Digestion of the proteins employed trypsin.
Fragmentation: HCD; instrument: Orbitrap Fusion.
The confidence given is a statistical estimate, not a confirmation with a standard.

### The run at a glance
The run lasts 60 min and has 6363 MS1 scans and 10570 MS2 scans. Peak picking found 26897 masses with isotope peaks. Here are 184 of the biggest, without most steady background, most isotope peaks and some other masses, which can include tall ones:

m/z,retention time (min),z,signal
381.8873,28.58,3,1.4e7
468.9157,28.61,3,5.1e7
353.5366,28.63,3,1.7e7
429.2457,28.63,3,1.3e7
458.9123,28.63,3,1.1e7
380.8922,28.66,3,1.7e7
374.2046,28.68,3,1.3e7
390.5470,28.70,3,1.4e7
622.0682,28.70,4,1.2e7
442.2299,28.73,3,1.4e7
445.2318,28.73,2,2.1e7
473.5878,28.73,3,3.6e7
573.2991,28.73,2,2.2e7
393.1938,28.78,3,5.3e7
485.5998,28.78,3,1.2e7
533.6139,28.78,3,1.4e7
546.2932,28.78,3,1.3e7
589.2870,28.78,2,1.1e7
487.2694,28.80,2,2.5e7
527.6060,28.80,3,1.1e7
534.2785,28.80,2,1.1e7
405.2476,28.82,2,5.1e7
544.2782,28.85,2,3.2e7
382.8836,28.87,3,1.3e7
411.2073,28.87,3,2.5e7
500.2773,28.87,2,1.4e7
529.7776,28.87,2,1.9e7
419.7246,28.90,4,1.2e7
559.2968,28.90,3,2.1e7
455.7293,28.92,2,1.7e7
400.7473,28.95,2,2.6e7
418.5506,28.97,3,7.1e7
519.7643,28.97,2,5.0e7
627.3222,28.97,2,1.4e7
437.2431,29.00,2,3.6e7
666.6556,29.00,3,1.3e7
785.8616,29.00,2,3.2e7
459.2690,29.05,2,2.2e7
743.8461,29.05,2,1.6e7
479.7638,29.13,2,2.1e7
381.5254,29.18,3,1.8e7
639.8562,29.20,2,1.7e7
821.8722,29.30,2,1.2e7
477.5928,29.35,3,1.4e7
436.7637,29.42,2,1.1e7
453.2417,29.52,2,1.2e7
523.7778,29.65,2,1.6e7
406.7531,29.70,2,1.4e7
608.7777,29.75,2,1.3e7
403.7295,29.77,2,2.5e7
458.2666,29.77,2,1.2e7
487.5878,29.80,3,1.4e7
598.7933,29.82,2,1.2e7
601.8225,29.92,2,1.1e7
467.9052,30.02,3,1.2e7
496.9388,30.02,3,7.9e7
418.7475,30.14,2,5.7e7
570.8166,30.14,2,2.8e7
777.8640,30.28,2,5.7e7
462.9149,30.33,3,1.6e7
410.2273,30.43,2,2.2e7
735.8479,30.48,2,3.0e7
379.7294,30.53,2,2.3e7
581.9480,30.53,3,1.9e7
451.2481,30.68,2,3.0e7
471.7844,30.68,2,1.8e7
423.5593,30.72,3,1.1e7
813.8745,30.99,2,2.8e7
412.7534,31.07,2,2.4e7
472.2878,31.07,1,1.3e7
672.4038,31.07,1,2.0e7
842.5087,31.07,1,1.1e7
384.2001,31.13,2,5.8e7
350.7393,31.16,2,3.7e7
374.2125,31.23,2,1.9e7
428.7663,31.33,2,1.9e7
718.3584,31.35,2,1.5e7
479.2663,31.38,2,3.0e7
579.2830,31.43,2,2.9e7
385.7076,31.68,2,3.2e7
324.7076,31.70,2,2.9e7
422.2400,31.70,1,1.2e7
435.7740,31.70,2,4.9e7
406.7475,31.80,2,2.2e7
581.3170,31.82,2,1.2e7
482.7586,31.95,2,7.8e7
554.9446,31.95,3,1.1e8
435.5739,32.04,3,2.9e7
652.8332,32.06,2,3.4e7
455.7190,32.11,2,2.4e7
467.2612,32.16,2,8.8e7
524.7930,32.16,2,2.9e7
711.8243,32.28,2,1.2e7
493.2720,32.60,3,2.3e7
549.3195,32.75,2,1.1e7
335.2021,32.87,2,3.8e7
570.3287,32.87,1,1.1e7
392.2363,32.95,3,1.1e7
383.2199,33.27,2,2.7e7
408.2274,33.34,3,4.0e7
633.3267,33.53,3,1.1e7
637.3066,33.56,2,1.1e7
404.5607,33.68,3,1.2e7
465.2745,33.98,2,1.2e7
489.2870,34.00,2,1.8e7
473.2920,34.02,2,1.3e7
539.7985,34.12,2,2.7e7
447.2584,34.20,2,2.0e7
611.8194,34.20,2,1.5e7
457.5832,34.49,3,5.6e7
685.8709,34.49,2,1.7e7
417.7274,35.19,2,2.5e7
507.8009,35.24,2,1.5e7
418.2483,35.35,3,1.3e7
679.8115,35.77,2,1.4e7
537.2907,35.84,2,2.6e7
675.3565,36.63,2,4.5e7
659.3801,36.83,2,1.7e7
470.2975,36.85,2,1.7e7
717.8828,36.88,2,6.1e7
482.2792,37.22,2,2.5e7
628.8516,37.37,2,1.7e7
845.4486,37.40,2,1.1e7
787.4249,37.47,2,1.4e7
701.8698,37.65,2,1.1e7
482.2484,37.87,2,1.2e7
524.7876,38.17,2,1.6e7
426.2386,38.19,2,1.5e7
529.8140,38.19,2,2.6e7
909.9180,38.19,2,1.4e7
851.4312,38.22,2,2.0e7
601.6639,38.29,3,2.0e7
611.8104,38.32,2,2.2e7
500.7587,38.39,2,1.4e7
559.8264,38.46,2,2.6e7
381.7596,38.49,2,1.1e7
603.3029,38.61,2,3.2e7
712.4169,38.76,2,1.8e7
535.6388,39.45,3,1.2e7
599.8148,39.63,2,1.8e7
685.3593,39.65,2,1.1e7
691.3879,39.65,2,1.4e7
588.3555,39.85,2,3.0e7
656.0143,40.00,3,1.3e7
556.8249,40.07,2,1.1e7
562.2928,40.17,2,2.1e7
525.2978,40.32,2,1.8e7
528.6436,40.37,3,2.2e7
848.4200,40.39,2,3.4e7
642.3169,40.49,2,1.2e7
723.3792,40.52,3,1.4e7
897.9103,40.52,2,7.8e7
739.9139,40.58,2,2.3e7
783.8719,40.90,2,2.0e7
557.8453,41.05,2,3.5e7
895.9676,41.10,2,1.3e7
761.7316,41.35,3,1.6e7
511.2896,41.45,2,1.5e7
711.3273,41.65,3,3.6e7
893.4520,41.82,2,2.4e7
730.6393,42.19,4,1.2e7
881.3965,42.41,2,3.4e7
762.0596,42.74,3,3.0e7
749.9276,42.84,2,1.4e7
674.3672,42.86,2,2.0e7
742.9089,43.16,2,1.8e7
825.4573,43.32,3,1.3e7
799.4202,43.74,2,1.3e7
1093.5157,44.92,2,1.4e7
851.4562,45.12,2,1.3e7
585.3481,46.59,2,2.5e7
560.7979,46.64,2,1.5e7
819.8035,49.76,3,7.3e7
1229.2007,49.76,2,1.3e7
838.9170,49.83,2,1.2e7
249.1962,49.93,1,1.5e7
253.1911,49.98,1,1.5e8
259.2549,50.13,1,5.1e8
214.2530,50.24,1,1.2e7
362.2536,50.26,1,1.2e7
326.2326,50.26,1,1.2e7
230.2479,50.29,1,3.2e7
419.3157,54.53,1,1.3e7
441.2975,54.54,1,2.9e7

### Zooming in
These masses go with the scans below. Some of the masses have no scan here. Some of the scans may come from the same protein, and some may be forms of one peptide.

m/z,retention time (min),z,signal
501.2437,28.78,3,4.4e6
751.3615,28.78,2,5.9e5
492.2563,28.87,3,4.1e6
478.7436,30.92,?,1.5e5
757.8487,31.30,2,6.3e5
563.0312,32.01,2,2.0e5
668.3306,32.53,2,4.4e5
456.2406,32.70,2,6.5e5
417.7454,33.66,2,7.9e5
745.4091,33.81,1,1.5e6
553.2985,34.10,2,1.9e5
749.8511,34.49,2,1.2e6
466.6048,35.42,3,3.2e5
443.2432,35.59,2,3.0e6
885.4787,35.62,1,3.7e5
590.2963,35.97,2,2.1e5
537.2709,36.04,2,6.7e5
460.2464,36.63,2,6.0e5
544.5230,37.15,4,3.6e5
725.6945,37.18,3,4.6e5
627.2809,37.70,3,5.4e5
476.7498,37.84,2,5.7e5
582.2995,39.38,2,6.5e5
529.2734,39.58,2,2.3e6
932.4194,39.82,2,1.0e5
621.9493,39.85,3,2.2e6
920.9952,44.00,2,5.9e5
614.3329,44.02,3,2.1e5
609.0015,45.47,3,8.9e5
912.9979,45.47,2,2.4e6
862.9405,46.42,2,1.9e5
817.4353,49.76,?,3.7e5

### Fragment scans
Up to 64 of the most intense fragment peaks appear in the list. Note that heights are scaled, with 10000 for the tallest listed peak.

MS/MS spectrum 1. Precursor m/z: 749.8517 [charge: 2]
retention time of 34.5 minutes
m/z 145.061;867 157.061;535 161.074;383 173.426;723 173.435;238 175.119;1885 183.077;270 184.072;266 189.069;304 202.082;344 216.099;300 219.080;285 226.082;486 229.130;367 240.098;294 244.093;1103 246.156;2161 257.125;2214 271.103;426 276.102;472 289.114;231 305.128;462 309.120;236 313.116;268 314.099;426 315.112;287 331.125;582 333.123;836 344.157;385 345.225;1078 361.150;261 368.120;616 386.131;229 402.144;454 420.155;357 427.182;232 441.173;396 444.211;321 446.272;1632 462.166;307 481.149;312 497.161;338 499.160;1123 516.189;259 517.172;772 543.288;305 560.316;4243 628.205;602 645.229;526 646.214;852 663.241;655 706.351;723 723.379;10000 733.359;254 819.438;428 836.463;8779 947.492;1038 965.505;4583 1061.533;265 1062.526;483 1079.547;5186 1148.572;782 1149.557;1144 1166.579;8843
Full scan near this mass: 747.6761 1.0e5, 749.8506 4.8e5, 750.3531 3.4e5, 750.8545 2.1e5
Peak assignments: b2+ at 145.061, int(GM-CO) at 161.074, y1+ at 175.119, b3-H2O+ at 184.072, int(GM) at 189.069, b3+ at 202.082, int(NT) at 216.099, int(MS) at 219.080, int(NE-H2O) at 226.082, y2-NH3+ at 229.130, int(NE) at 244.093, y2+ at 246.156, int(GMS) at 276.102, a4+ at 305.128, int(SNE-H2O) at 313.116, b4-H2O+ at 315.112, int(SNE) at 331.125, b4+ at 333.123, y3+ at 345.225, b5-H2O+ at 402.144, b5+ at 420.155, int(SNEL) at 444.211, y4+ at 446.272, int(MSNE) at 462.166, b6-H2O+ at 516.189, b6-NH3+ at 517.172, y5-NH3+ at 543.288, y5+ at 560.316, b7-H2O+ at 645.229, b7-NH3+ at 646.214, b7+ at 663.241, y6-NH3+ at 706.351, y6+ at 723.379, y7-NH3+ at 819.438, y7+ at 836.463, y8-H2O+ at 947.492, y8+ at 965.505, y9-H2O+ at 1061.533, y9-NH3+ at 1062.526, y9+ at 1079.547, y10-H2O+ at 1148.572, y10-NH3+ at 1149.557, y10+ at 1166.579
Shortlist:
1. SGGMSNELYNTVAR (near certain, 99%)

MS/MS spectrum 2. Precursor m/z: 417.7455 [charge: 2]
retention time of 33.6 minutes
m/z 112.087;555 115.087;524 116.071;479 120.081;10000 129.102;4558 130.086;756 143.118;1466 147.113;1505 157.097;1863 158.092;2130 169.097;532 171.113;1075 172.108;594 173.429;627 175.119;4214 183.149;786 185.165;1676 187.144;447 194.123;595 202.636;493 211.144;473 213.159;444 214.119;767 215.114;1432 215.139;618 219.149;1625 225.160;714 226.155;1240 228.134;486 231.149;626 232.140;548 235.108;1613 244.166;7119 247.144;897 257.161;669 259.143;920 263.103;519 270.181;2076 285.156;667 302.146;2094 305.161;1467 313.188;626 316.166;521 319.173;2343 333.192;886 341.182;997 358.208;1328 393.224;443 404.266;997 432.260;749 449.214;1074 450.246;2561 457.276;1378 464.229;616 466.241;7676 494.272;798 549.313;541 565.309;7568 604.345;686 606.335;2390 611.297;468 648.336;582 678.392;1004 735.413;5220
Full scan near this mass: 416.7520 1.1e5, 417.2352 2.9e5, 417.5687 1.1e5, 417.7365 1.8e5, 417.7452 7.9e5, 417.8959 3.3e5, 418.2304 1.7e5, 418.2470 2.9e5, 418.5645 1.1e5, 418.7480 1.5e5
Peak assignments: immonium R-NH3 at 112.087, immonium F at 120.081, a2+ at 129.102, int(GI-CO) at 143.118, b2+ at 157.097, y1-NH3+ at 158.092, int(GI) at 171.113, y1+ at 175.119, int(IV-CO) at 185.165, int(IV) at 213.159, y2-NH3+ at 215.114, int(VF-CO) at 219.149, y2+ at 232.140, int(FS) at 235.108, int(VF) at 247.144, b3+ at 270.181, y3-NH3+ at 302.146, y3+ at 319.173, y4-NH3+ at 449.214, y4+ at 466.241, y5+ at 565.309, y6+ at 678.392, y7+ at 735.413
Shortlist:
1. VGIVFSGR (near certain, 99%)

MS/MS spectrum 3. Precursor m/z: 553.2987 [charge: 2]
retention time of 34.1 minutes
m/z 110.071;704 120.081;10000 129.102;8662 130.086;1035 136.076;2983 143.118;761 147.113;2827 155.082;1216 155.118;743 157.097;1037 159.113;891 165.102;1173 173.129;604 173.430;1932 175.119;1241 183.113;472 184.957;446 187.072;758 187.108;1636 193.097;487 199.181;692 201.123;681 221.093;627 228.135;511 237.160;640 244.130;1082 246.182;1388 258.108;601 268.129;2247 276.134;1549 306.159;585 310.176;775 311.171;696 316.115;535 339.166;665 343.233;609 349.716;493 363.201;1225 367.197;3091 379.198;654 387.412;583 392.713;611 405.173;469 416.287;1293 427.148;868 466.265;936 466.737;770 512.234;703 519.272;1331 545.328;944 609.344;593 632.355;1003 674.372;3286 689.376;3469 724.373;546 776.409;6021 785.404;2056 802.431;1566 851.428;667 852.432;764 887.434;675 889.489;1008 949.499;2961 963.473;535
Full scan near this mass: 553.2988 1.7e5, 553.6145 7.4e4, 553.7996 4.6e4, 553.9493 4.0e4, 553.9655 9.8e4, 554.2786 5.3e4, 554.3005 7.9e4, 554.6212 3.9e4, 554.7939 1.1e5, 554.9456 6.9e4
Peak assignments: immonium F at 120.081, a2+ at 129.102, y1-NH3+ at 130.086, y1+ at 147.113, b2+ at 157.097, int(EG) at 187.072, y2+ at 246.182, int(QE) at 258.108, int(FQ) at 276.134, int(EEG) at 316.115, y7-H2O++ at 392.713, y4+ at 416.287, y8-NH3++ at 466.737, y5+ at 545.328, y6+ at 674.372, y7-NH3+ at 785.404, y7+ at 802.431, y8+ at 949.499
Shortlist:
1. GVFQEEGIVK (near certain, 99%)

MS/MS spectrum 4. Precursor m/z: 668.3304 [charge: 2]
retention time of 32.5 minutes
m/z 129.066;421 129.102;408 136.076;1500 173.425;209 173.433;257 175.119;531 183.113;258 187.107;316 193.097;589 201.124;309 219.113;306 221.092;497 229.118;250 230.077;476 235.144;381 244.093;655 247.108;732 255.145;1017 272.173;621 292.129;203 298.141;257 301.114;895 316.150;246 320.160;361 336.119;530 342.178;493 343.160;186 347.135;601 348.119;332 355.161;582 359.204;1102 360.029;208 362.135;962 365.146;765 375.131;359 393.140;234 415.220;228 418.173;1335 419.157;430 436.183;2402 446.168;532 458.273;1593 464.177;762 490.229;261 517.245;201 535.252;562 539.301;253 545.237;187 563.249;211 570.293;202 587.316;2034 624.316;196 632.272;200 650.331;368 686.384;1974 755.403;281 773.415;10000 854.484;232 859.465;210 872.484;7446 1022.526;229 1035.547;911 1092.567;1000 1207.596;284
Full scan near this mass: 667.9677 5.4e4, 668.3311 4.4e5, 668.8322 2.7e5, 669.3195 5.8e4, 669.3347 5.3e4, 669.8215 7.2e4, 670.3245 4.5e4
Peak assignments: b2+ at 129.066, immonium Y at 136.076, y1+ at 175.119, int(VS) at 187.107, int(GY-CO) at 193.097, int(VE-CO) at 201.124, int(GY) at 221.092, int(VE) at 229.118, b3+ at 244.093, y2-NH3+ at 255.145, y2+ at 272.173, int(SVE-H2O) at 298.141, b4+ at 301.114, int(SVE) at 316.150, int(GYV) at 320.160, int(DGY) at 336.119, y3-NH3+ at 342.178, y3+ at 359.204, int(VSVE) at 415.220, a5+ at 436.183, b5-H2O+ at 446.168, y4+ at 458.273, b5+ at 464.177, a6+ at 535.252, b6-H2O+ at 545.237, b6+ at 563.249, y5-NH3+ at 570.293, y5+ at 587.316, b7-H2O+ at 632.272, y6+ at 686.384, y7-H2O+ at 755.403, y7+ at 773.415, y8+ at 872.484, y9+ at 1035.547, y10+ at 1092.567, y11+ at 1207.596
Shortlist:
1. GADGYVSVEVSPR (near certain, 99%)

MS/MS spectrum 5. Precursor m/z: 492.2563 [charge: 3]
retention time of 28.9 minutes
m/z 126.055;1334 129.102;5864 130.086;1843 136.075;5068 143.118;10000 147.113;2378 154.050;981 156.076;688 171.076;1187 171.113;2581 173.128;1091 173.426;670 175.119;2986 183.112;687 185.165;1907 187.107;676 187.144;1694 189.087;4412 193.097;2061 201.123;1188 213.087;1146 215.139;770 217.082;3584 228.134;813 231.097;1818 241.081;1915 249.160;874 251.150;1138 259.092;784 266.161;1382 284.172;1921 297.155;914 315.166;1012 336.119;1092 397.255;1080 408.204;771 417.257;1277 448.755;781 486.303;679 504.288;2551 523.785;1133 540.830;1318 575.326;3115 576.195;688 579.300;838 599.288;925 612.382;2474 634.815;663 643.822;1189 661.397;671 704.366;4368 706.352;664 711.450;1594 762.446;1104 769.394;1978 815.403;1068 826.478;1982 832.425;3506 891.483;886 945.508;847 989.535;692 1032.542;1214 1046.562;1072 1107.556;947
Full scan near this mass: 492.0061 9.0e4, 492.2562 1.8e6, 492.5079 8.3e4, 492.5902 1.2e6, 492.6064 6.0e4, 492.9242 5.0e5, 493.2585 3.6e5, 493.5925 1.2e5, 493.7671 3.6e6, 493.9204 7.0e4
Peak assignments: y1+ at 175.119, y8-NH3++ at 408.204, y4+ at 417.257, y5+ at 504.288, y6+ at 575.326, y7+ at 704.366, y8-NH3+ at 815.403, y8+ at 832.425, y9+ at 945.508, y10+ at 1032.542
Shortlist:
1. SQLNSLQEASGGKR (very likely, 90%)
2. SLQNSLQEASGGKR (long shot, 5%)

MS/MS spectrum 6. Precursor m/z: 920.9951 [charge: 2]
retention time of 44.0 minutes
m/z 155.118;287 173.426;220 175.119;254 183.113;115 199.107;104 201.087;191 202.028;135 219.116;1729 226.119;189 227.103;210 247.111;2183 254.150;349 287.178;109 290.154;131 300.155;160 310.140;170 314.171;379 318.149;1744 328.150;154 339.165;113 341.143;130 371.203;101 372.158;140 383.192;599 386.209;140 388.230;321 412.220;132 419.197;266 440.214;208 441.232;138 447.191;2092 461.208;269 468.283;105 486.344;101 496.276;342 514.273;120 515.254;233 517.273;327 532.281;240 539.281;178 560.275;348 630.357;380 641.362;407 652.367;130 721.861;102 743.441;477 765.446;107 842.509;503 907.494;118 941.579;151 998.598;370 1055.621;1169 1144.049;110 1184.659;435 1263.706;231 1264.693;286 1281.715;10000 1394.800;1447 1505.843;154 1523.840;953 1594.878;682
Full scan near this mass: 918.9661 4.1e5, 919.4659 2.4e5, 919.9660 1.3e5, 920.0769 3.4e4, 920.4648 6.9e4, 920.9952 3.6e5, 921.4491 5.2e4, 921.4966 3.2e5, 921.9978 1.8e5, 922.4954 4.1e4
Peak assignments: y1+ at 175.119, b2-CH4SO+ at 183.113, a2+ at 219.116, b2+ at 247.111, b3-CH4SO+ at 254.150, a3+ at 290.154, int(ADL) at 300.155, b3+ at 318.149, int(PEGG) at 341.143, y3-NH3+ at 371.203, y3+ at 388.230, int(PEGGV) at 440.214, y4+ at 517.273, y5+ at 630.357, y6+ at 743.441, y14-H2O+ at 1505.843, y14+ at 1523.840, y15+ at 1594.878
Shortlist:
1. M[+15.9949]VADLPEGGVLLLENVR (very likely, 90%)

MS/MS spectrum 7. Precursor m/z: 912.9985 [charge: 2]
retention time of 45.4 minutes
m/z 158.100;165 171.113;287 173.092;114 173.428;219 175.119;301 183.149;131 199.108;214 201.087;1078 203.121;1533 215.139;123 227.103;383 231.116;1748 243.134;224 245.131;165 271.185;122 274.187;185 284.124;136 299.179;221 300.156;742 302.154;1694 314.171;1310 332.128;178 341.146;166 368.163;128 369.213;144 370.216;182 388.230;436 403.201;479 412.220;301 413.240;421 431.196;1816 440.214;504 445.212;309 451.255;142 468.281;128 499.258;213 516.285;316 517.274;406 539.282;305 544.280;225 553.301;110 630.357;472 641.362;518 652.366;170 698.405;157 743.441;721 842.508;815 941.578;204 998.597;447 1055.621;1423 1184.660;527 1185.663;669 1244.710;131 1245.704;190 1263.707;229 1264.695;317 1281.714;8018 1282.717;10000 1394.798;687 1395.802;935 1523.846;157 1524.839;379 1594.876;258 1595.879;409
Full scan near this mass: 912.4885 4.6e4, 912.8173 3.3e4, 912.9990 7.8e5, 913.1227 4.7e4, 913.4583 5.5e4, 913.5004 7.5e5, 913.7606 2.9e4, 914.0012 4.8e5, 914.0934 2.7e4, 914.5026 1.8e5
Compared with scan 6, this peptide measures about 15.99 Da lighter. The peaks in common include that scan's y1+, y3+, y4+, y5+, y6+, y14+ and y15+. Shifted by that mass: scan 6's b2+ to 231.116, b3+ to 302.154.
Peak assignments: y1+ at 175.119, a2+ at 203.121, b2+ at 231.116, y2+ at 274.187, b3+ at 302.154, y3+ at 388.230, y4-H2O+ at 499.258, y4+ at 517.274, y5+ at 630.357, y6+ at 743.441, y14+ at 1523.846, y15+ at 1594.876, y15+ isotope at 1595.879
Shortlist:
1. MVADLPEGGVLLLENVR (near certain, 98%)

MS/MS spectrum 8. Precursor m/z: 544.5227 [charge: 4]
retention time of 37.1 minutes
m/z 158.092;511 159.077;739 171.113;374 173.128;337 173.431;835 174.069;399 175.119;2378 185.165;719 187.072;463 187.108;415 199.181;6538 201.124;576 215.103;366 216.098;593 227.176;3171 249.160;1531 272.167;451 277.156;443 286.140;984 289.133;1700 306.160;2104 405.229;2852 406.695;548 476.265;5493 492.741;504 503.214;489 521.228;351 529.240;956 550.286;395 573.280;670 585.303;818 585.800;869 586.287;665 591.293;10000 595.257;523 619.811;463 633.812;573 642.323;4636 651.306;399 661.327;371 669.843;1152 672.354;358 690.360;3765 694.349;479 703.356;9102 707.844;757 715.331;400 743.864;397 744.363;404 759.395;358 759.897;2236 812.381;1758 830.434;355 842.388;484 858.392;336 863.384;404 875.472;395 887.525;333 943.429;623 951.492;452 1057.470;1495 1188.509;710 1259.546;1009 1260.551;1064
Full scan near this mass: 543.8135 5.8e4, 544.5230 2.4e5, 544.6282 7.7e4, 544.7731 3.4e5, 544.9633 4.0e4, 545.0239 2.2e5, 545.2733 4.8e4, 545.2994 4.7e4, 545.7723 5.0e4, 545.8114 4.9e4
Peak assignments: y1-NH3+ at 158.092, int(DA-CO) at 159.077, int(AV) at 171.113, int(LS-CO) at 173.128, y1+ at 175.119, int(DA) at 187.072, int(VD-CO) at 187.108, a2+ at 199.181, int(LS) at 201.124, int(VD) at 215.103, int(SQ) at 216.098, b2+ at 227.176, int(AVD) at 286.140, y2-NH3+ at 289.133, y2+ at 306.160, y3+ at 405.229, y4+ at 476.265, y5-H2O+ at 573.280, b10++ at 585.303, b10++ isotope at 585.800, y5+ at 591.293, b11-NH3++ at 633.812, b11++ at 642.323, y6-H2O+ at 672.354, y6+ at 690.360, b12++ at 707.844, b8+ at 951.492
Shortlist:
1. ILSQDKEHFANMAVDAVMR (near certain, 99%)

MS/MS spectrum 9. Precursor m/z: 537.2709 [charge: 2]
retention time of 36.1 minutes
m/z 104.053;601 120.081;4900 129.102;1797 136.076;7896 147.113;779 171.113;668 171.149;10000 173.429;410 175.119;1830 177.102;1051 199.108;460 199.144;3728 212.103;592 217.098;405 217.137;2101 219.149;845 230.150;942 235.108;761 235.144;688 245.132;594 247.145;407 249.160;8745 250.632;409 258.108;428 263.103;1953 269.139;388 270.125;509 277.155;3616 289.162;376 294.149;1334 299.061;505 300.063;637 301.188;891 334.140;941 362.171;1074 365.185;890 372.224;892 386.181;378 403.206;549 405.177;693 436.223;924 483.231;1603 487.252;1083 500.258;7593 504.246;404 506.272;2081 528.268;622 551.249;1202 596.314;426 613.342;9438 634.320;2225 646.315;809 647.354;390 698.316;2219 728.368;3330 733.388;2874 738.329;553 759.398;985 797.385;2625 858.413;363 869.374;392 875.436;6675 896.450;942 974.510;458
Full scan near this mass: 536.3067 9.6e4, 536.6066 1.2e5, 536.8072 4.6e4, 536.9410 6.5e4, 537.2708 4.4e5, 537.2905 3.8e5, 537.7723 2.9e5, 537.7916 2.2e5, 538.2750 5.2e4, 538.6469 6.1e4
Peak assignments: immonium M at 104.053, immonium F at 120.081, y1-H2O+ at 129.102, immonium Y at 136.076, y1+ at 147.113, y2-CH4SO+ at 230.150, a2+ at 249.160, int(DAA) at 258.108, b2+ at 277.155, y2+ at 294.149, y3-CH4SO+ at 301.188, int(FDA) at 334.140, int(VFD) at 362.171, y3+ at 365.185, y4-CH4SO+ at 372.224, int(FDAA) at 405.177, y4+ at 436.223, y5-CH4SO+ at 487.252, precursor-H2O++ at 528.268, y5+ at 551.249, y6-CH4SO+ at 634.320, y6+ at 698.316, y7-CH4SO+ at 733.388, y7+ at 797.385, y8-CH4SO+ at 896.450
Shortlist:
1. LYVFDAAM[+15.9949]K (near certain, 99%)

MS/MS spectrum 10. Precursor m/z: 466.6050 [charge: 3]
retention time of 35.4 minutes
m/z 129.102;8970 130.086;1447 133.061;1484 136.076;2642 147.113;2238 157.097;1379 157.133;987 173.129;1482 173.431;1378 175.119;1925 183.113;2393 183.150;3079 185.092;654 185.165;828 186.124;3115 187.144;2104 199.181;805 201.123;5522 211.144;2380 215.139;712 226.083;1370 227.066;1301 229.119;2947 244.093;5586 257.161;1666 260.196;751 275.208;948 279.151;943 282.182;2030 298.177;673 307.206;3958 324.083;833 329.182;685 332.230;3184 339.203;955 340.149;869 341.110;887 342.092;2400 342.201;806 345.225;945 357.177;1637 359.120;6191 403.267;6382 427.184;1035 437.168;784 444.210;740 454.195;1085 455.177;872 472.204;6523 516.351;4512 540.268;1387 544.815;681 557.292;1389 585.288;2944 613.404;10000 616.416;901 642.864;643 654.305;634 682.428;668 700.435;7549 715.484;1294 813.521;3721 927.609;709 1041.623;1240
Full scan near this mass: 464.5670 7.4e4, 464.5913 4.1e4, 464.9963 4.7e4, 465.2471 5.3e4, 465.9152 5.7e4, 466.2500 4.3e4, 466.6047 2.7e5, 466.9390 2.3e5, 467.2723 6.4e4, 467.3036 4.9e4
Peak assignments: y1-H2O+ at 129.102, y1-NH3+ at 130.086, y1+ at 147.113, int(SP-CO) at 157.097, int(PL-CO) at 183.150, int(SP) at 185.092, int(GK) at 186.124, a2+ at 201.123, int(PL) at 211.144, b2+ at 229.119, int(DQ) at 244.093, int(AGK) at 257.161, y2+ at 275.208, int(PLA) at 282.182, int(LSP) at 298.177, y6++ at 307.206, a3+ at 329.182, y3+ at 332.230, int(PLAG) at 339.203, b3-NH3+ at 340.149, int(DIL) at 342.201, b3+ at 357.177, int(DQD) at 359.120, y4+ at 403.267, a4+ at 444.210, b4-H2O+ at 454.195, b4-NH3+ at 455.177, b4+ at 472.204, y5+ at 516.351, a5+ at 557.292, b5+ at 585.288, y6+ at 613.404, y12++ at 642.864, y7-H2O+ at 682.428, y7+ at 700.435, y8+ at 813.521, y10+ at 1041.623
Shortlist:
1. LDQDILSPLAGKK (near certain, 99%)

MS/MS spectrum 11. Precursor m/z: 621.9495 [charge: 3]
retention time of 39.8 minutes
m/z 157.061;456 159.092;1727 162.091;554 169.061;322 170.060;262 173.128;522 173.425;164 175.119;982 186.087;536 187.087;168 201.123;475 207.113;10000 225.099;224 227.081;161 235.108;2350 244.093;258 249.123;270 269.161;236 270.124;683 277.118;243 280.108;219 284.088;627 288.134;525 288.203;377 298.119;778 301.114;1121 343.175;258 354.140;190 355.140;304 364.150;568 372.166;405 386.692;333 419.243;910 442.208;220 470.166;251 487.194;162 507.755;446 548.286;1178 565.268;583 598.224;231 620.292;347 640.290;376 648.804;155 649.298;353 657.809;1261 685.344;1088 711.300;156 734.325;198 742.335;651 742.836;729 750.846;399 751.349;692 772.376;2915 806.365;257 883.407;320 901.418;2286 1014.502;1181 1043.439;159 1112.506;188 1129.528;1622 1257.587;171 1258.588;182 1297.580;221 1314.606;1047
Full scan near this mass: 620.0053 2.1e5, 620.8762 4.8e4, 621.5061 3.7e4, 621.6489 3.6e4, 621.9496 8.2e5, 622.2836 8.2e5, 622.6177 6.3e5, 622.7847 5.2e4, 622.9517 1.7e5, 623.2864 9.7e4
Peak assignments: immonium W at 159.092, y1+ at 175.119, int(GQ) at 186.087, a2+ at 207.113, int(SH) at 225.099, b2+ at 235.108, int(QD) at 244.093, int(FE-CO) at 249.123, int(FE) at 277.118, y2+ at 288.203, int(GQD) at 301.114, y5++ at 343.175, int(ESH) at 354.140, b3+ at 364.150, int(WGQ) at 372.166, y6++ at 386.692, y3+ at 419.243, y7-H2O++ at 442.208, int(WGQD) at 487.194, y8++ at 507.755, y4+ at 548.286, y9++ at 565.268, y10-H2O++ at 620.292, y11-H2O++ at 648.804, y11-NH3++ at 649.298, y11++ at 657.809, y5+ at 685.344, y12-NH3++ at 742.335, y12-NH3++ isotope at 742.836, y12++ at 750.846, y12++ isotope at 751.349, y6+ at 772.376, y13-H2O++ at 806.365, y7-H2O+ at 883.407, y7+ at 901.418, y8+ at 1014.502, y9-NH3+ at 1112.506, y9+ at 1129.528, y10+ at 1257.587, y10+ isotope at 1258.588, y11-NH3+ at 1297.580, y11+ at 1314.606
Shortlist:
1. SFEWGQDLESHEMLR (near certain, 99%)

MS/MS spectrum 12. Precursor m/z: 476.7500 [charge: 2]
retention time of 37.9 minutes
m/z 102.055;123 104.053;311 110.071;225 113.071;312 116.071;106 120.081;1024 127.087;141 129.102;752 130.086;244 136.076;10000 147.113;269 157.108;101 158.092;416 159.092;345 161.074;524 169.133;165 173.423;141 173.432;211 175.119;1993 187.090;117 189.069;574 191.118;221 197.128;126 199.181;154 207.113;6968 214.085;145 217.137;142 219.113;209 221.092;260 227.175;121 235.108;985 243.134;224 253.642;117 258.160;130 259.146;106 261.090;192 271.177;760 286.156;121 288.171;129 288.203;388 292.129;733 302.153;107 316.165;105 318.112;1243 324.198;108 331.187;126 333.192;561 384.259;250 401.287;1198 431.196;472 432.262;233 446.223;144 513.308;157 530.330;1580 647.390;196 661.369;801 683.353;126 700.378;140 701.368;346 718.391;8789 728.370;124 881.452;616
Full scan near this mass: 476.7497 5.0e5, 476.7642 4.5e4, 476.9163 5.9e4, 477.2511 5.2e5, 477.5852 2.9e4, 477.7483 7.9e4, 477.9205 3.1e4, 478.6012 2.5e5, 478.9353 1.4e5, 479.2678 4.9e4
Peak assignments: immonium E at 102.055, immonium M at 104.053, immonium Y at 136.076, y1-H2O+ at 157.108, y1-NH3+ at 158.092, int(GM-CO) at 161.074, y1+ at 175.119, int(GM) at 189.069, int(LL-CO) at 199.181, a2+ at 207.113, int(YG) at 221.092, int(LL) at 227.175, b2+ at 235.108, int(EL) at 243.134, int(ME) at 261.090, y2-NH3+ at 271.177, y2+ at 288.203, b3+ at 292.129, int(GME) at 318.112, y5++ at 331.187, y3-NH3+ at 384.259, y3+ at 401.287, int(GMEL) at 431.196, y4-NH3+ at 513.308, y4+ at 530.330, y5+ at 661.369, y6-H2O+ at 700.378, y6-NH3+ at 701.368, y6+ at 718.391, y7+ at 881.452
Shortlist:
1. AYGMELLR (near certain, 99%)

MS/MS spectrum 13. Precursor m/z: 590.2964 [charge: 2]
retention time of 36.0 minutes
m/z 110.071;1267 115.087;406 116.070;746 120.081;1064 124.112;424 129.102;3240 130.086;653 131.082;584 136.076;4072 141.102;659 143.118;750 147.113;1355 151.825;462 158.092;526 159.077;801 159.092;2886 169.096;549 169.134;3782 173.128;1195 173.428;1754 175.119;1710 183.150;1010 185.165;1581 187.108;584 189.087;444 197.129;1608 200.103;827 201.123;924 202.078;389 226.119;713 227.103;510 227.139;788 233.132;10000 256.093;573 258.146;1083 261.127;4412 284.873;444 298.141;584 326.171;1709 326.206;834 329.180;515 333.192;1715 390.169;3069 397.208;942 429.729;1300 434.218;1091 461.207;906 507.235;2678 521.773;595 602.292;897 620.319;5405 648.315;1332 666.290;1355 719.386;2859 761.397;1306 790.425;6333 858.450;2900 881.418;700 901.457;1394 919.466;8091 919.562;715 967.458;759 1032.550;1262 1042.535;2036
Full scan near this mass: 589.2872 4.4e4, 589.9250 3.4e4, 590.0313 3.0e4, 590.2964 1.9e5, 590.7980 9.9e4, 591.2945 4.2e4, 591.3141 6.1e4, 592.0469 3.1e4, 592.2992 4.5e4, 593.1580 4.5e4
Peak assignments: y1-NH3+ at 158.092, int(LS-CO) at 173.128, y1+ at 175.119, b2-CH4SO+ at 197.129, int(LS) at 201.123, a2+ at 233.132, b2+ at 261.127, b3-CH4SO+ at 326.171, b3+ at 390.169, b4-CH4SO+ at 397.208, b4+ at 461.207, y4+ at 507.235, y5+ at 620.319, y6+ at 719.386, y7+ at 790.425, y8-H2O+ at 901.457, y8+ at 919.466, y9+ at 1032.550
Shortlist:
1. M[+15.9949]LEAVLSNMR (near certain, 99%)

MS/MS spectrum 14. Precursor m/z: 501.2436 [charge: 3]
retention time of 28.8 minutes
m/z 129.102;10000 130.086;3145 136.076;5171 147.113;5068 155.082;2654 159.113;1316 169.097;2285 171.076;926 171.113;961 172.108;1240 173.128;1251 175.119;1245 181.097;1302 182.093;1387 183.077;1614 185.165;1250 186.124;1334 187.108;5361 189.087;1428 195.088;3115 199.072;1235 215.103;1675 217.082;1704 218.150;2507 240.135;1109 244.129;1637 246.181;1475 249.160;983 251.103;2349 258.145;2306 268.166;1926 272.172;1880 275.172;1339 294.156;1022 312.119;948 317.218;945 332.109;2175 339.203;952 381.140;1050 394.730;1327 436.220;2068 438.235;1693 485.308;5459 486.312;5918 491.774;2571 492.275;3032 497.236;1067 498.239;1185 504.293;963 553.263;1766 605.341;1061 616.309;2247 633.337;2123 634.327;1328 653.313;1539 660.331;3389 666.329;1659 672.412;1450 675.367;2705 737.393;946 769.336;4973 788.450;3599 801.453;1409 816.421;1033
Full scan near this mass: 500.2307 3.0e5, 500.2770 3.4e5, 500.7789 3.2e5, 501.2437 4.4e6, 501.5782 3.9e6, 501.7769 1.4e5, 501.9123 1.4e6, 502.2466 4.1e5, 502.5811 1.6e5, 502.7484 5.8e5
Peak assignments: y1-H2O+ at 129.102, y1-NH3+ at 130.086, immonium Y at 136.076, y1+ at 147.113, b2-NH3+ at 169.097, b2+ at 186.124, y2-NH3+ at 258.145, y2+ at 275.172, int(SED) at 332.109, b4+ at 436.220, y3+ at 438.235, y4+ at 553.263, b6-H2O+ at 616.309, y6+ at 769.336
Shortlist:
1. GKSYPTVSEDYQK (near certain, 99%)

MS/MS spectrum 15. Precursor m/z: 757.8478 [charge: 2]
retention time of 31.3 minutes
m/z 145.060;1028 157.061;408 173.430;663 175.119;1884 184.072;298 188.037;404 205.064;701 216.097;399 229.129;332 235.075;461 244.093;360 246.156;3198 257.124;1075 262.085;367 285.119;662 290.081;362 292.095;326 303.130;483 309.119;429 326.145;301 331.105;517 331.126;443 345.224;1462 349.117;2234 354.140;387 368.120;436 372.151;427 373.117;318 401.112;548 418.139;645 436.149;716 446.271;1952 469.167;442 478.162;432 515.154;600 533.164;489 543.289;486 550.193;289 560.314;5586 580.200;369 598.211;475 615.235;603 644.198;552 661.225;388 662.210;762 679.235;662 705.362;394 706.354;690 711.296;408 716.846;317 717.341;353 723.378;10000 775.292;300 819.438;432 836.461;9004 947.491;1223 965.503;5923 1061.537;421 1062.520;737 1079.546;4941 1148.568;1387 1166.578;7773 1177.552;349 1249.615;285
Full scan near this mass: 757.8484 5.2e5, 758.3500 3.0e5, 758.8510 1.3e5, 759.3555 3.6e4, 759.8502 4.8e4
Relative to scan 1, this peptide measures about 15.99 Da heavier. Recurring here: scan 1's y3+, y4+, y5+, y6+, y7+, y8+, y9+ and y10+. Shifted by that mass: that scan's b4+ to 349.117, b5+ to 436.149, b7+ to 679.235.
Peak assignments: b2+ at 145.060, y1+ at 175.119, b3-H2O+ at 184.072, int(GM[+15.9949]) at 205.064, int(NT) at 216.097, y2-NH3+ at 229.129, int(M[+15.9949]S) at 235.075, int(NE) at 244.093, y2+ at 246.156, int(GGM[+15.9949]) at 262.085, b4-CH4SO+ at 285.119, int(GM[+15.9949]S) at 292.095, b4-H2O+ at 331.105, int(SNE) at 331.126, y3+ at 345.224, b4+ at 349.117, b5-CH4SO+ at 372.151, b5-H2O+ at 418.139, b5+ at 436.149, y4+ at 446.271, int(M[+15.9949]SNE) at 478.162, b6-NH3+ at 533.164, y5-NH3+ at 543.289, b6+ at 550.193, y5+ at 560.314, b7-CH4SO+ at 615.235, b7-H2O+ at 661.225, b7-NH3+ at 662.210, b7+ at 679.235, y6-H2O+ at 705.362, y6-NH3+ at 706.354, y6+ at 723.378, b8-NH3+ at 775.292, y7-NH3+ at 819.438, y7+ at 836.461, y8-H2O+ at 947.491, y8+ at 965.503, y9-H2O+ at 1061.537, y9-NH3+ at 1062.520, y9+ at 1079.546, y10-H2O+ at 1148.568, y10+ at 1166.578, y11-CH4SO+ at 1249.615
Shortlist:
1. SGGM[+15.9949]SNELYNTVAR (near certain, 99%)

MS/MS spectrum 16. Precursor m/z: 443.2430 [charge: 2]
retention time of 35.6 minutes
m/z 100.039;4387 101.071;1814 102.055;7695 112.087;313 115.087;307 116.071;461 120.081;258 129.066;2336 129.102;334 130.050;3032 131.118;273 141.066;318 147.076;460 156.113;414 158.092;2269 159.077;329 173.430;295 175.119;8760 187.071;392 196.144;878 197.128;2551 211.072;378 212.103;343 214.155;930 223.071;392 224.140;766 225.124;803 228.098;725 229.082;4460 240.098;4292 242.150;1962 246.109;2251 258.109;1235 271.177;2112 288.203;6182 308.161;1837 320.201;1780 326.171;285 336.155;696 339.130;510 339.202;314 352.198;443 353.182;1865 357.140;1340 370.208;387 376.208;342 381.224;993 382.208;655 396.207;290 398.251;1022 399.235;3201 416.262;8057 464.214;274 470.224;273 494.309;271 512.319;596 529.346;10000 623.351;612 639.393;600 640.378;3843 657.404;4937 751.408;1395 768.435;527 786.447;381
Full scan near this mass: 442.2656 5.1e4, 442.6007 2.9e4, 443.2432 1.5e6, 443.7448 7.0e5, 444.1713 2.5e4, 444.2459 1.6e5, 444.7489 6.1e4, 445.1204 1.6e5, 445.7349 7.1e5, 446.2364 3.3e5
Peak assignments: b1+ at 100.039, immonium Q at 101.071, immonium E at 102.055, immonium R-NH3 at 112.087, y1-NH3+ at 158.092, y1+ at 175.119, b2-H2O+ at 211.072, int(QL-CO) at 214.155, b2+ at 229.082, int(EQ-H2O) at 240.098, int(QL) at 242.150, int(EQ) at 258.109, y2-NH3+ at 271.177, y2+ at 288.203, b3-H2O+ at 339.130, b3+ at 357.140, int(QLQ) at 370.208, y3-H2O+ at 398.251, y3-NH3+ at 399.235, y3+ at 416.262, b4+ at 470.224, y4-NH3+ at 512.319, y4+ at 529.346, y5-NH3+ at 640.378, y5+ at 657.404, y6-H2O+ at 768.435, y6+ at 786.447
Shortlist:
1. [+42.0106]-GEQLQLR (near certain, 99%)

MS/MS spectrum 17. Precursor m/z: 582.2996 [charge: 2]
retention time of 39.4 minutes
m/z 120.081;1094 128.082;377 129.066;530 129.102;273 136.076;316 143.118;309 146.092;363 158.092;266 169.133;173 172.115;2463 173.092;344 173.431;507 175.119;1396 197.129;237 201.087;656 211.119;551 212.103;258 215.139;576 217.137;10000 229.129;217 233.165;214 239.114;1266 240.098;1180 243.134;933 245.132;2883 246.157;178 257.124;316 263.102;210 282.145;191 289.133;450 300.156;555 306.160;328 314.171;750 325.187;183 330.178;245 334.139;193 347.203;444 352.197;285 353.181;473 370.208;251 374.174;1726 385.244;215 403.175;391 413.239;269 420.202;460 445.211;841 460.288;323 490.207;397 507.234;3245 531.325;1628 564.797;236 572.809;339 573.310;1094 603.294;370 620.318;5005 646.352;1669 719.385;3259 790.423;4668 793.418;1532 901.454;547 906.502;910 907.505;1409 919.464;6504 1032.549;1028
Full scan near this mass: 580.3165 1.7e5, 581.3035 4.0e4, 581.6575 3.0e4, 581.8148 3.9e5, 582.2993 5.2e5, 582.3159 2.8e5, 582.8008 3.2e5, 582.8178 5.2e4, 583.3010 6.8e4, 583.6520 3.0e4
Compared with scan 13, the neutral mass is about 15.99 Da lighter. Shared peaks include scan 13's y1+, y4+, y5+, y6+, y7+, y8+ and y9+. Shifted by that mass: scan 13's b2+ to 245.132, b3+ to 374.174, b4+ to 445.211.
Peak assignments: y1-NH3+ at 158.092, int(EA-CO) at 173.092, y1+ at 175.119, int(EA) at 201.087, int(LE-CO) at 215.139, a2+ at 217.137, int(LE) at 243.134, b2+ at 245.132, int(EAV-H2O) at 282.145, y2-NH3+ at 289.133, int(EAV) at 300.156, y2+ at 306.160, int(LEA) at 314.171, b3+ at 374.174, y3-NH3+ at 403.175, int(LEAV) at 413.239, y3+ at 420.202, b4+ at 445.211, y4-NH3+ at 490.207, y4+ at 507.234, y5-NH3+ at 603.294, y5+ at 620.318, y6+ at 719.385, y7+ at 790.423, y8-H2O+ at 901.454, y8+ at 919.464, y9+ at 1032.549
Shortlist:
1. MLEAVLSNMR (near certain, 99%)

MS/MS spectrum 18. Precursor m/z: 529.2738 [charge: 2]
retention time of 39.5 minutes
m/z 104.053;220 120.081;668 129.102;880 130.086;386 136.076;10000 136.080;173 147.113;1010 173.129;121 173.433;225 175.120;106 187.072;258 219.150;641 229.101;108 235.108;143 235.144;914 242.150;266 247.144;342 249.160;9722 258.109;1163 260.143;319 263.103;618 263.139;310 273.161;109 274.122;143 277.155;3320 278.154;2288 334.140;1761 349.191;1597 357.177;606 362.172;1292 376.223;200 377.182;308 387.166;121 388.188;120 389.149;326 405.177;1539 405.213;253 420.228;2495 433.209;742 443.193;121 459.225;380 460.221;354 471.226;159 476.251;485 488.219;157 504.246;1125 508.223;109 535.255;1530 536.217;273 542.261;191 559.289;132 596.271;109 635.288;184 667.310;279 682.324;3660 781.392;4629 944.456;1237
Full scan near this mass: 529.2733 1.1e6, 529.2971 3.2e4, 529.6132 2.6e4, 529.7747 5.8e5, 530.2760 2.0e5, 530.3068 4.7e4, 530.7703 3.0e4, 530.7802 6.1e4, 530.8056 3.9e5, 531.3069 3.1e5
Relative to scan 9, this peptide measures about 15.99 Da lighter. Recurring here: scan 9's b2+ and y1+. Moved by the same mass: that scan's y2+ to 278.154, y3+ to 349.191, y4+ to 420.228, y5+ to 535.255, y6+ to 682.324.
Peak assignments: immonium M at 104.053, immonium F at 120.081, y1-H2O+ at 129.102, y1-NH3+ at 130.086, immonium Y at 136.076, y1+ at 147.113, int(DA) at 187.072, int(VF-CO) at 219.150, int(FD-CO) at 235.108, int(YV-CO) at 235.144, int(VF) at 247.144, a2+ at 249.160, int(DAA) at 258.109, y2-H2O+ at 260.143, int(FD) at 263.103, int(YV) at 263.139, int(AAM) at 274.122, b2+ at 277.155, y2+ at 278.154, int(FDA) at 334.140, y3+ at 349.191, int(VFD) at 362.172, b3+ at 376.223, int(DAAM) at 389.149, int(FDAA) at 405.177, y4+ at 420.228, int(VFDA) at 433.209, y5+ at 535.255, y6+ at 682.324, y7+ at 781.392, y8+ at 944.456
Shortlist:
1. LYVFDAAMK (near certain, 99%)

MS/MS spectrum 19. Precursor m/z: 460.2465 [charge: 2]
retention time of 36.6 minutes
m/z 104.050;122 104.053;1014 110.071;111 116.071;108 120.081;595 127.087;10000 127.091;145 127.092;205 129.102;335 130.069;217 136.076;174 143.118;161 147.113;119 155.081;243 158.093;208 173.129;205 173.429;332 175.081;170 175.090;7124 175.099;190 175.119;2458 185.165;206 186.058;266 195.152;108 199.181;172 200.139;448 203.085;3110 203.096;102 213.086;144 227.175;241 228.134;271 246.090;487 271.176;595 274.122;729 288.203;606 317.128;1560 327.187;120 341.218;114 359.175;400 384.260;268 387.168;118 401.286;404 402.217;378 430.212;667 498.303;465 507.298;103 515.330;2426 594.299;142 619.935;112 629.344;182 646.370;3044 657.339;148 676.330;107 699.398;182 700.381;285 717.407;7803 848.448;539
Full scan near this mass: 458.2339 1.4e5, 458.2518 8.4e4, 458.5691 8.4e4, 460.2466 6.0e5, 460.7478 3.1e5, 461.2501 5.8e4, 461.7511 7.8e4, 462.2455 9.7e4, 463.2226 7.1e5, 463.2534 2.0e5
Peak assignments: immonium M at 104.053, y1-NH3+ at 158.093, a2+ at 175.090, y1+ at 175.119, int(LL-CO) at 199.181, int(NL-CO) at 200.139, b2+ at 203.085, int(LL) at 227.175, int(NL) at 228.134, int(MN) at 246.090, y2-NH3+ at 271.176, b3+ at 274.122, y2+ at 288.203, int(AMN) at 317.128, int(NLL) at 341.218, int(MNL) at 359.175, y3-NH3+ at 384.260, y3+ at 401.286, int(AMNL) at 430.212, y4-NH3+ at 498.303, y4+ at 515.330, y5-NH3+ at 629.344, y5+ at 646.370, y6-NH3+ at 700.381, y6+ at 717.407, y7+ at 848.448
Shortlist:
1. AMAMNLLR (near certain, 99%)

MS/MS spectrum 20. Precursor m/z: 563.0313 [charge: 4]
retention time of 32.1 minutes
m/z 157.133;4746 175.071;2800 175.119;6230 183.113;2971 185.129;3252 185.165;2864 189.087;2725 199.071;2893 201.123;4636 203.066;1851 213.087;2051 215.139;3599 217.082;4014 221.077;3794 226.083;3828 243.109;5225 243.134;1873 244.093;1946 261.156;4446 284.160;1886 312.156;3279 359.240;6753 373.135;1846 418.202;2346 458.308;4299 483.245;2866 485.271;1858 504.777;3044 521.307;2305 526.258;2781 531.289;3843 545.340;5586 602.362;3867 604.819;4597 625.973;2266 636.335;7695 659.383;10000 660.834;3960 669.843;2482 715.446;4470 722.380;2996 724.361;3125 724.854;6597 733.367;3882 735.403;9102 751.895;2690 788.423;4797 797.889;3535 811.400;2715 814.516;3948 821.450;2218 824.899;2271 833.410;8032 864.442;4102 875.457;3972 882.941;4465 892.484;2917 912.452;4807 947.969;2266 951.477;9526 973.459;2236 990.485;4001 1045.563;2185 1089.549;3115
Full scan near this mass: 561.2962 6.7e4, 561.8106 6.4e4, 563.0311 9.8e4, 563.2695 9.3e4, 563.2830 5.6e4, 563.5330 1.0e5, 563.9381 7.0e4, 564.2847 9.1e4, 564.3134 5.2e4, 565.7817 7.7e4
Peak assignments: y1+ at 175.119, y3+ at 418.202, y4+ at 531.289, y9++ at 604.819, y5+ at 659.383, y6+ at 788.423, y8+ at 1045.563
Shortlist:
1. NLIEQAEQDYEKEKLNER (very likely, 90%)

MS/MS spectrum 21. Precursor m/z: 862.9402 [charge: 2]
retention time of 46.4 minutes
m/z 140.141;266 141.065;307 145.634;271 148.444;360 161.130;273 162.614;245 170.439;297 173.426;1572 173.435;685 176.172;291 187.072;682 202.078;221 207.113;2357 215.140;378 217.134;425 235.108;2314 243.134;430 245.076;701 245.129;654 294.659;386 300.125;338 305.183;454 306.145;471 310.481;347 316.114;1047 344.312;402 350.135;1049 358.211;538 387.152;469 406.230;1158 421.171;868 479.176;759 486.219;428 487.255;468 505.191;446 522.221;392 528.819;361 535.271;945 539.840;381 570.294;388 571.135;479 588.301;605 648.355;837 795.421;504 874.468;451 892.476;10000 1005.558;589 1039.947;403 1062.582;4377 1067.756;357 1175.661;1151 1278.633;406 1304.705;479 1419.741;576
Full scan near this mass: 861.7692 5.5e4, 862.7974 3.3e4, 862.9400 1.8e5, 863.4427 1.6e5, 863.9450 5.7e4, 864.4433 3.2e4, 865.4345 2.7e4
Peak assignments: int(AD) at 187.072, a2+ at 207.113, int(EI-CO) at 215.140, int(PF-CO) at 217.134, b2+ at 235.108, int(EI) at 243.134, int(DE) at 245.076, int(PF) at 245.129, y3+ at 305.183, b3+ at 306.145, int(ADE) at 316.114, int(YAD) at 350.135, int(IPF) at 358.211, y4+ at 406.230, b4+ at 421.171, int(YADE) at 479.176, int(PFLE) at 487.255, y5+ at 535.271, int(PFLET) at 588.301, y6+ at 648.355, y7+ at 795.421, y8-H2O+ at 874.468, y8+ at 892.476, y9+ at 1005.558, y10+ at 1062.582, y11+ at 1175.661, y12+ at 1304.705, y13+ at 1419.741
Shortlist:
1. AYADEIGIPFLETSAK (near certain, 99%)

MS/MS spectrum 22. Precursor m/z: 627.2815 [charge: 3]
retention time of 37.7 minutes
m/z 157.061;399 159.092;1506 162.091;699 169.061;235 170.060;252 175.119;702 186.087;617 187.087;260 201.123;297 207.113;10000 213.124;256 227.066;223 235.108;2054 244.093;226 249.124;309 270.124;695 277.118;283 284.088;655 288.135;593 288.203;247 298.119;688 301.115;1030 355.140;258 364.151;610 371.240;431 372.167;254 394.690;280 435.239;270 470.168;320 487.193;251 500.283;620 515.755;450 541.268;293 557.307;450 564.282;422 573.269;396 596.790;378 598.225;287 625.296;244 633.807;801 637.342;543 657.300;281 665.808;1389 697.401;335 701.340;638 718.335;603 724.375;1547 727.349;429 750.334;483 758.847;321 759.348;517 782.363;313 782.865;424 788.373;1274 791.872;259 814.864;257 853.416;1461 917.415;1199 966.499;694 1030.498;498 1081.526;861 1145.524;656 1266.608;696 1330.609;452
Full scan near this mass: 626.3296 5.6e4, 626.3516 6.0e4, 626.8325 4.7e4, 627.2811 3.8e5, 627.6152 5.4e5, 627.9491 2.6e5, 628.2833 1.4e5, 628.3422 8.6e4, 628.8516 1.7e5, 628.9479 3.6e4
Compared with scan 11, this peptide measures about 16.00 Da heavier. The peaks in common include scan 11's b2+, b3+, y1+ and y2+. Moved by the same mass, divided by the ion's charge: scan 11's y3+ to 435.239, y4+ to 564.282, y5+ to 701.340, y6+ to 788.373, y6++ to 394.690.
Peak assignments: immonium W at 159.092, y1+ at 175.119, int(GQ) at 186.087, a2+ at 207.113, b2+ at 235.108, int(QD) at 244.093, int(FE-CO) at 249.124, int(FE) at 277.118, y2+ at 288.203, int(GQD) at 301.115, b3+ at 364.151, y3-CH4SO+ at 371.240, int(WGQ) at 372.167, y6++ at 394.690, y3+ at 435.239, int(WGQD) at 487.193, y4-CH4SO+ at 500.283, y8++ at 515.755, y9-CH4SO++ at 541.268, y4+ at 564.282, y9++ at 573.269, y11-CH4SO++ at 633.807, y5-CH4SO+ at 637.342, y11-NH3++ at 657.300, y11++ at 665.808, y5+ at 701.340, y6-CH4SO+ at 724.375, y12-NH3++ at 750.334, y12++ at 758.847, y12++ isotope at 759.348, y6+ at 788.373, y7-CH4SO+ at 853.416, y7+ at 917.415, y8-CH4SO+ at 966.499, y8+ at 1030.498, y9-CH4SO+ at 1081.526, y9+ at 1145.524, y11-CH4SO+ at 1266.608, y11+ at 1330.609
Shortlist:
1. SFEWGQDLESHEM[+15.9949]LR (near certain, 99%)

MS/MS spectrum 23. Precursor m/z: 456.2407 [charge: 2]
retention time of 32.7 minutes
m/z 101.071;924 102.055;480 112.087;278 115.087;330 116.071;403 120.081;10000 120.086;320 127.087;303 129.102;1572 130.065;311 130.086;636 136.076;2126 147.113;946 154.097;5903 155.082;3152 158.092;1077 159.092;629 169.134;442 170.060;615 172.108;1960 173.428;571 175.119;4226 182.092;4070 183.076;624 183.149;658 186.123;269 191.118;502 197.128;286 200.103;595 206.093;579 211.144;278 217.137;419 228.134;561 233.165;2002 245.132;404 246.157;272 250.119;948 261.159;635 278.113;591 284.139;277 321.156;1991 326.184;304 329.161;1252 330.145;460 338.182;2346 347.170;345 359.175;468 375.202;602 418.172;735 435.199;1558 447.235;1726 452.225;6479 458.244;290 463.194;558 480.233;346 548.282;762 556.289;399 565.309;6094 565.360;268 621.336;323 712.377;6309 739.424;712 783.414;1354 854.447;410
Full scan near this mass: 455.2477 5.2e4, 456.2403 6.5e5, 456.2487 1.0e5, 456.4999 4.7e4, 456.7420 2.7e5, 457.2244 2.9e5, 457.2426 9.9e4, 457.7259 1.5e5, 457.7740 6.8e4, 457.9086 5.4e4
Peak assignments: a1+ at 101.071, immonium R-NH3 at 112.087, immonium F at 120.081, immonium Y at 136.076, y1-NH3+ at 158.092, a2+ at 172.108, y1+ at 175.119, b2-H2O+ at 182.092, b2-NH3+ at 183.076, b2+ at 200.103, int(LN) at 228.134, int(FL-CO) at 233.165, int(NY-CO) at 250.119, int(FL) at 261.159, int(NY) at 278.113, y2-NH3+ at 321.156, b3-H2O+ at 329.161, b3-NH3+ at 330.145, y2+ at 338.182, b3+ at 347.170, int(FLN) at 375.202, y3-NH3+ at 435.199, precursor-H2O++ at 447.235, y3+ at 452.225, y4-NH3+ at 548.282, b5-H2O+ at 556.289, y4+ at 565.309, y5+ at 712.377, y6+ at 783.414
Shortlist:
1. QAFLNYR (near certain, 99%)

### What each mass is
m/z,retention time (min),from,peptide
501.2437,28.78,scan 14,GKSYPTVSEDYQK
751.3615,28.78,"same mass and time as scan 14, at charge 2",GKSYPTVSEDYQK
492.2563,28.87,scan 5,SQLNSLQEASGGKR
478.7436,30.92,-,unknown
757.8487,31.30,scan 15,SGGM[+15.9949]SNELYNTVAR
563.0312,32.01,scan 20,NLIEQAEQDYEKEKLNER
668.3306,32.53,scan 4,GADGYVSVEVSPR
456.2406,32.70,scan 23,QAFLNYR
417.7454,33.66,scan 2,VGIVFSGR
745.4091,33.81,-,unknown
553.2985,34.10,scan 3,GVFQEEGIVK
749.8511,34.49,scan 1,SGGMSNELYNTVAR
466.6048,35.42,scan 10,LDQDILSPLAGKK
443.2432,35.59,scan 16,[+42.0106]-GEQLQLR
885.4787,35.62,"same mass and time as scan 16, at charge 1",[+42.0106]-GEQLQLR
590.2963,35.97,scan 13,M[+15.9949]LEAVLSNMR
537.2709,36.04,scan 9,LYVFDAAM[+15.9949]K
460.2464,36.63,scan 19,AMAMNLLR
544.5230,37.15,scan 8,ILSQDKEHFANMAVDAVMR
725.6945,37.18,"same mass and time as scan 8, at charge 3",ILSQDKEHFANMAVDAVMR
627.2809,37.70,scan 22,SFEWGQDLESHEM[+15.9949]LR
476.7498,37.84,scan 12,AYGMELLR
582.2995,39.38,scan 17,MLEAVLSNMR
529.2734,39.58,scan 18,LYVFDAAMK
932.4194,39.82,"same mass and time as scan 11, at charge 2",SFEWGQDLESHEMLR
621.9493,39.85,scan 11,SFEWGQDLESHEMLR
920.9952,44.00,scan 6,M[+15.9949]VADLPEGGVLLLENVR
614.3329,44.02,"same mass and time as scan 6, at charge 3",M[+15.9949]VADLPEGGVLLLENVR
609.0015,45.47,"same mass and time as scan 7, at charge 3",MVADLPEGGVLLLENVR
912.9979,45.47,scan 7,MVADLPEGGVLLLENVR
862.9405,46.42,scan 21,AYADEIGIPFLETSAK
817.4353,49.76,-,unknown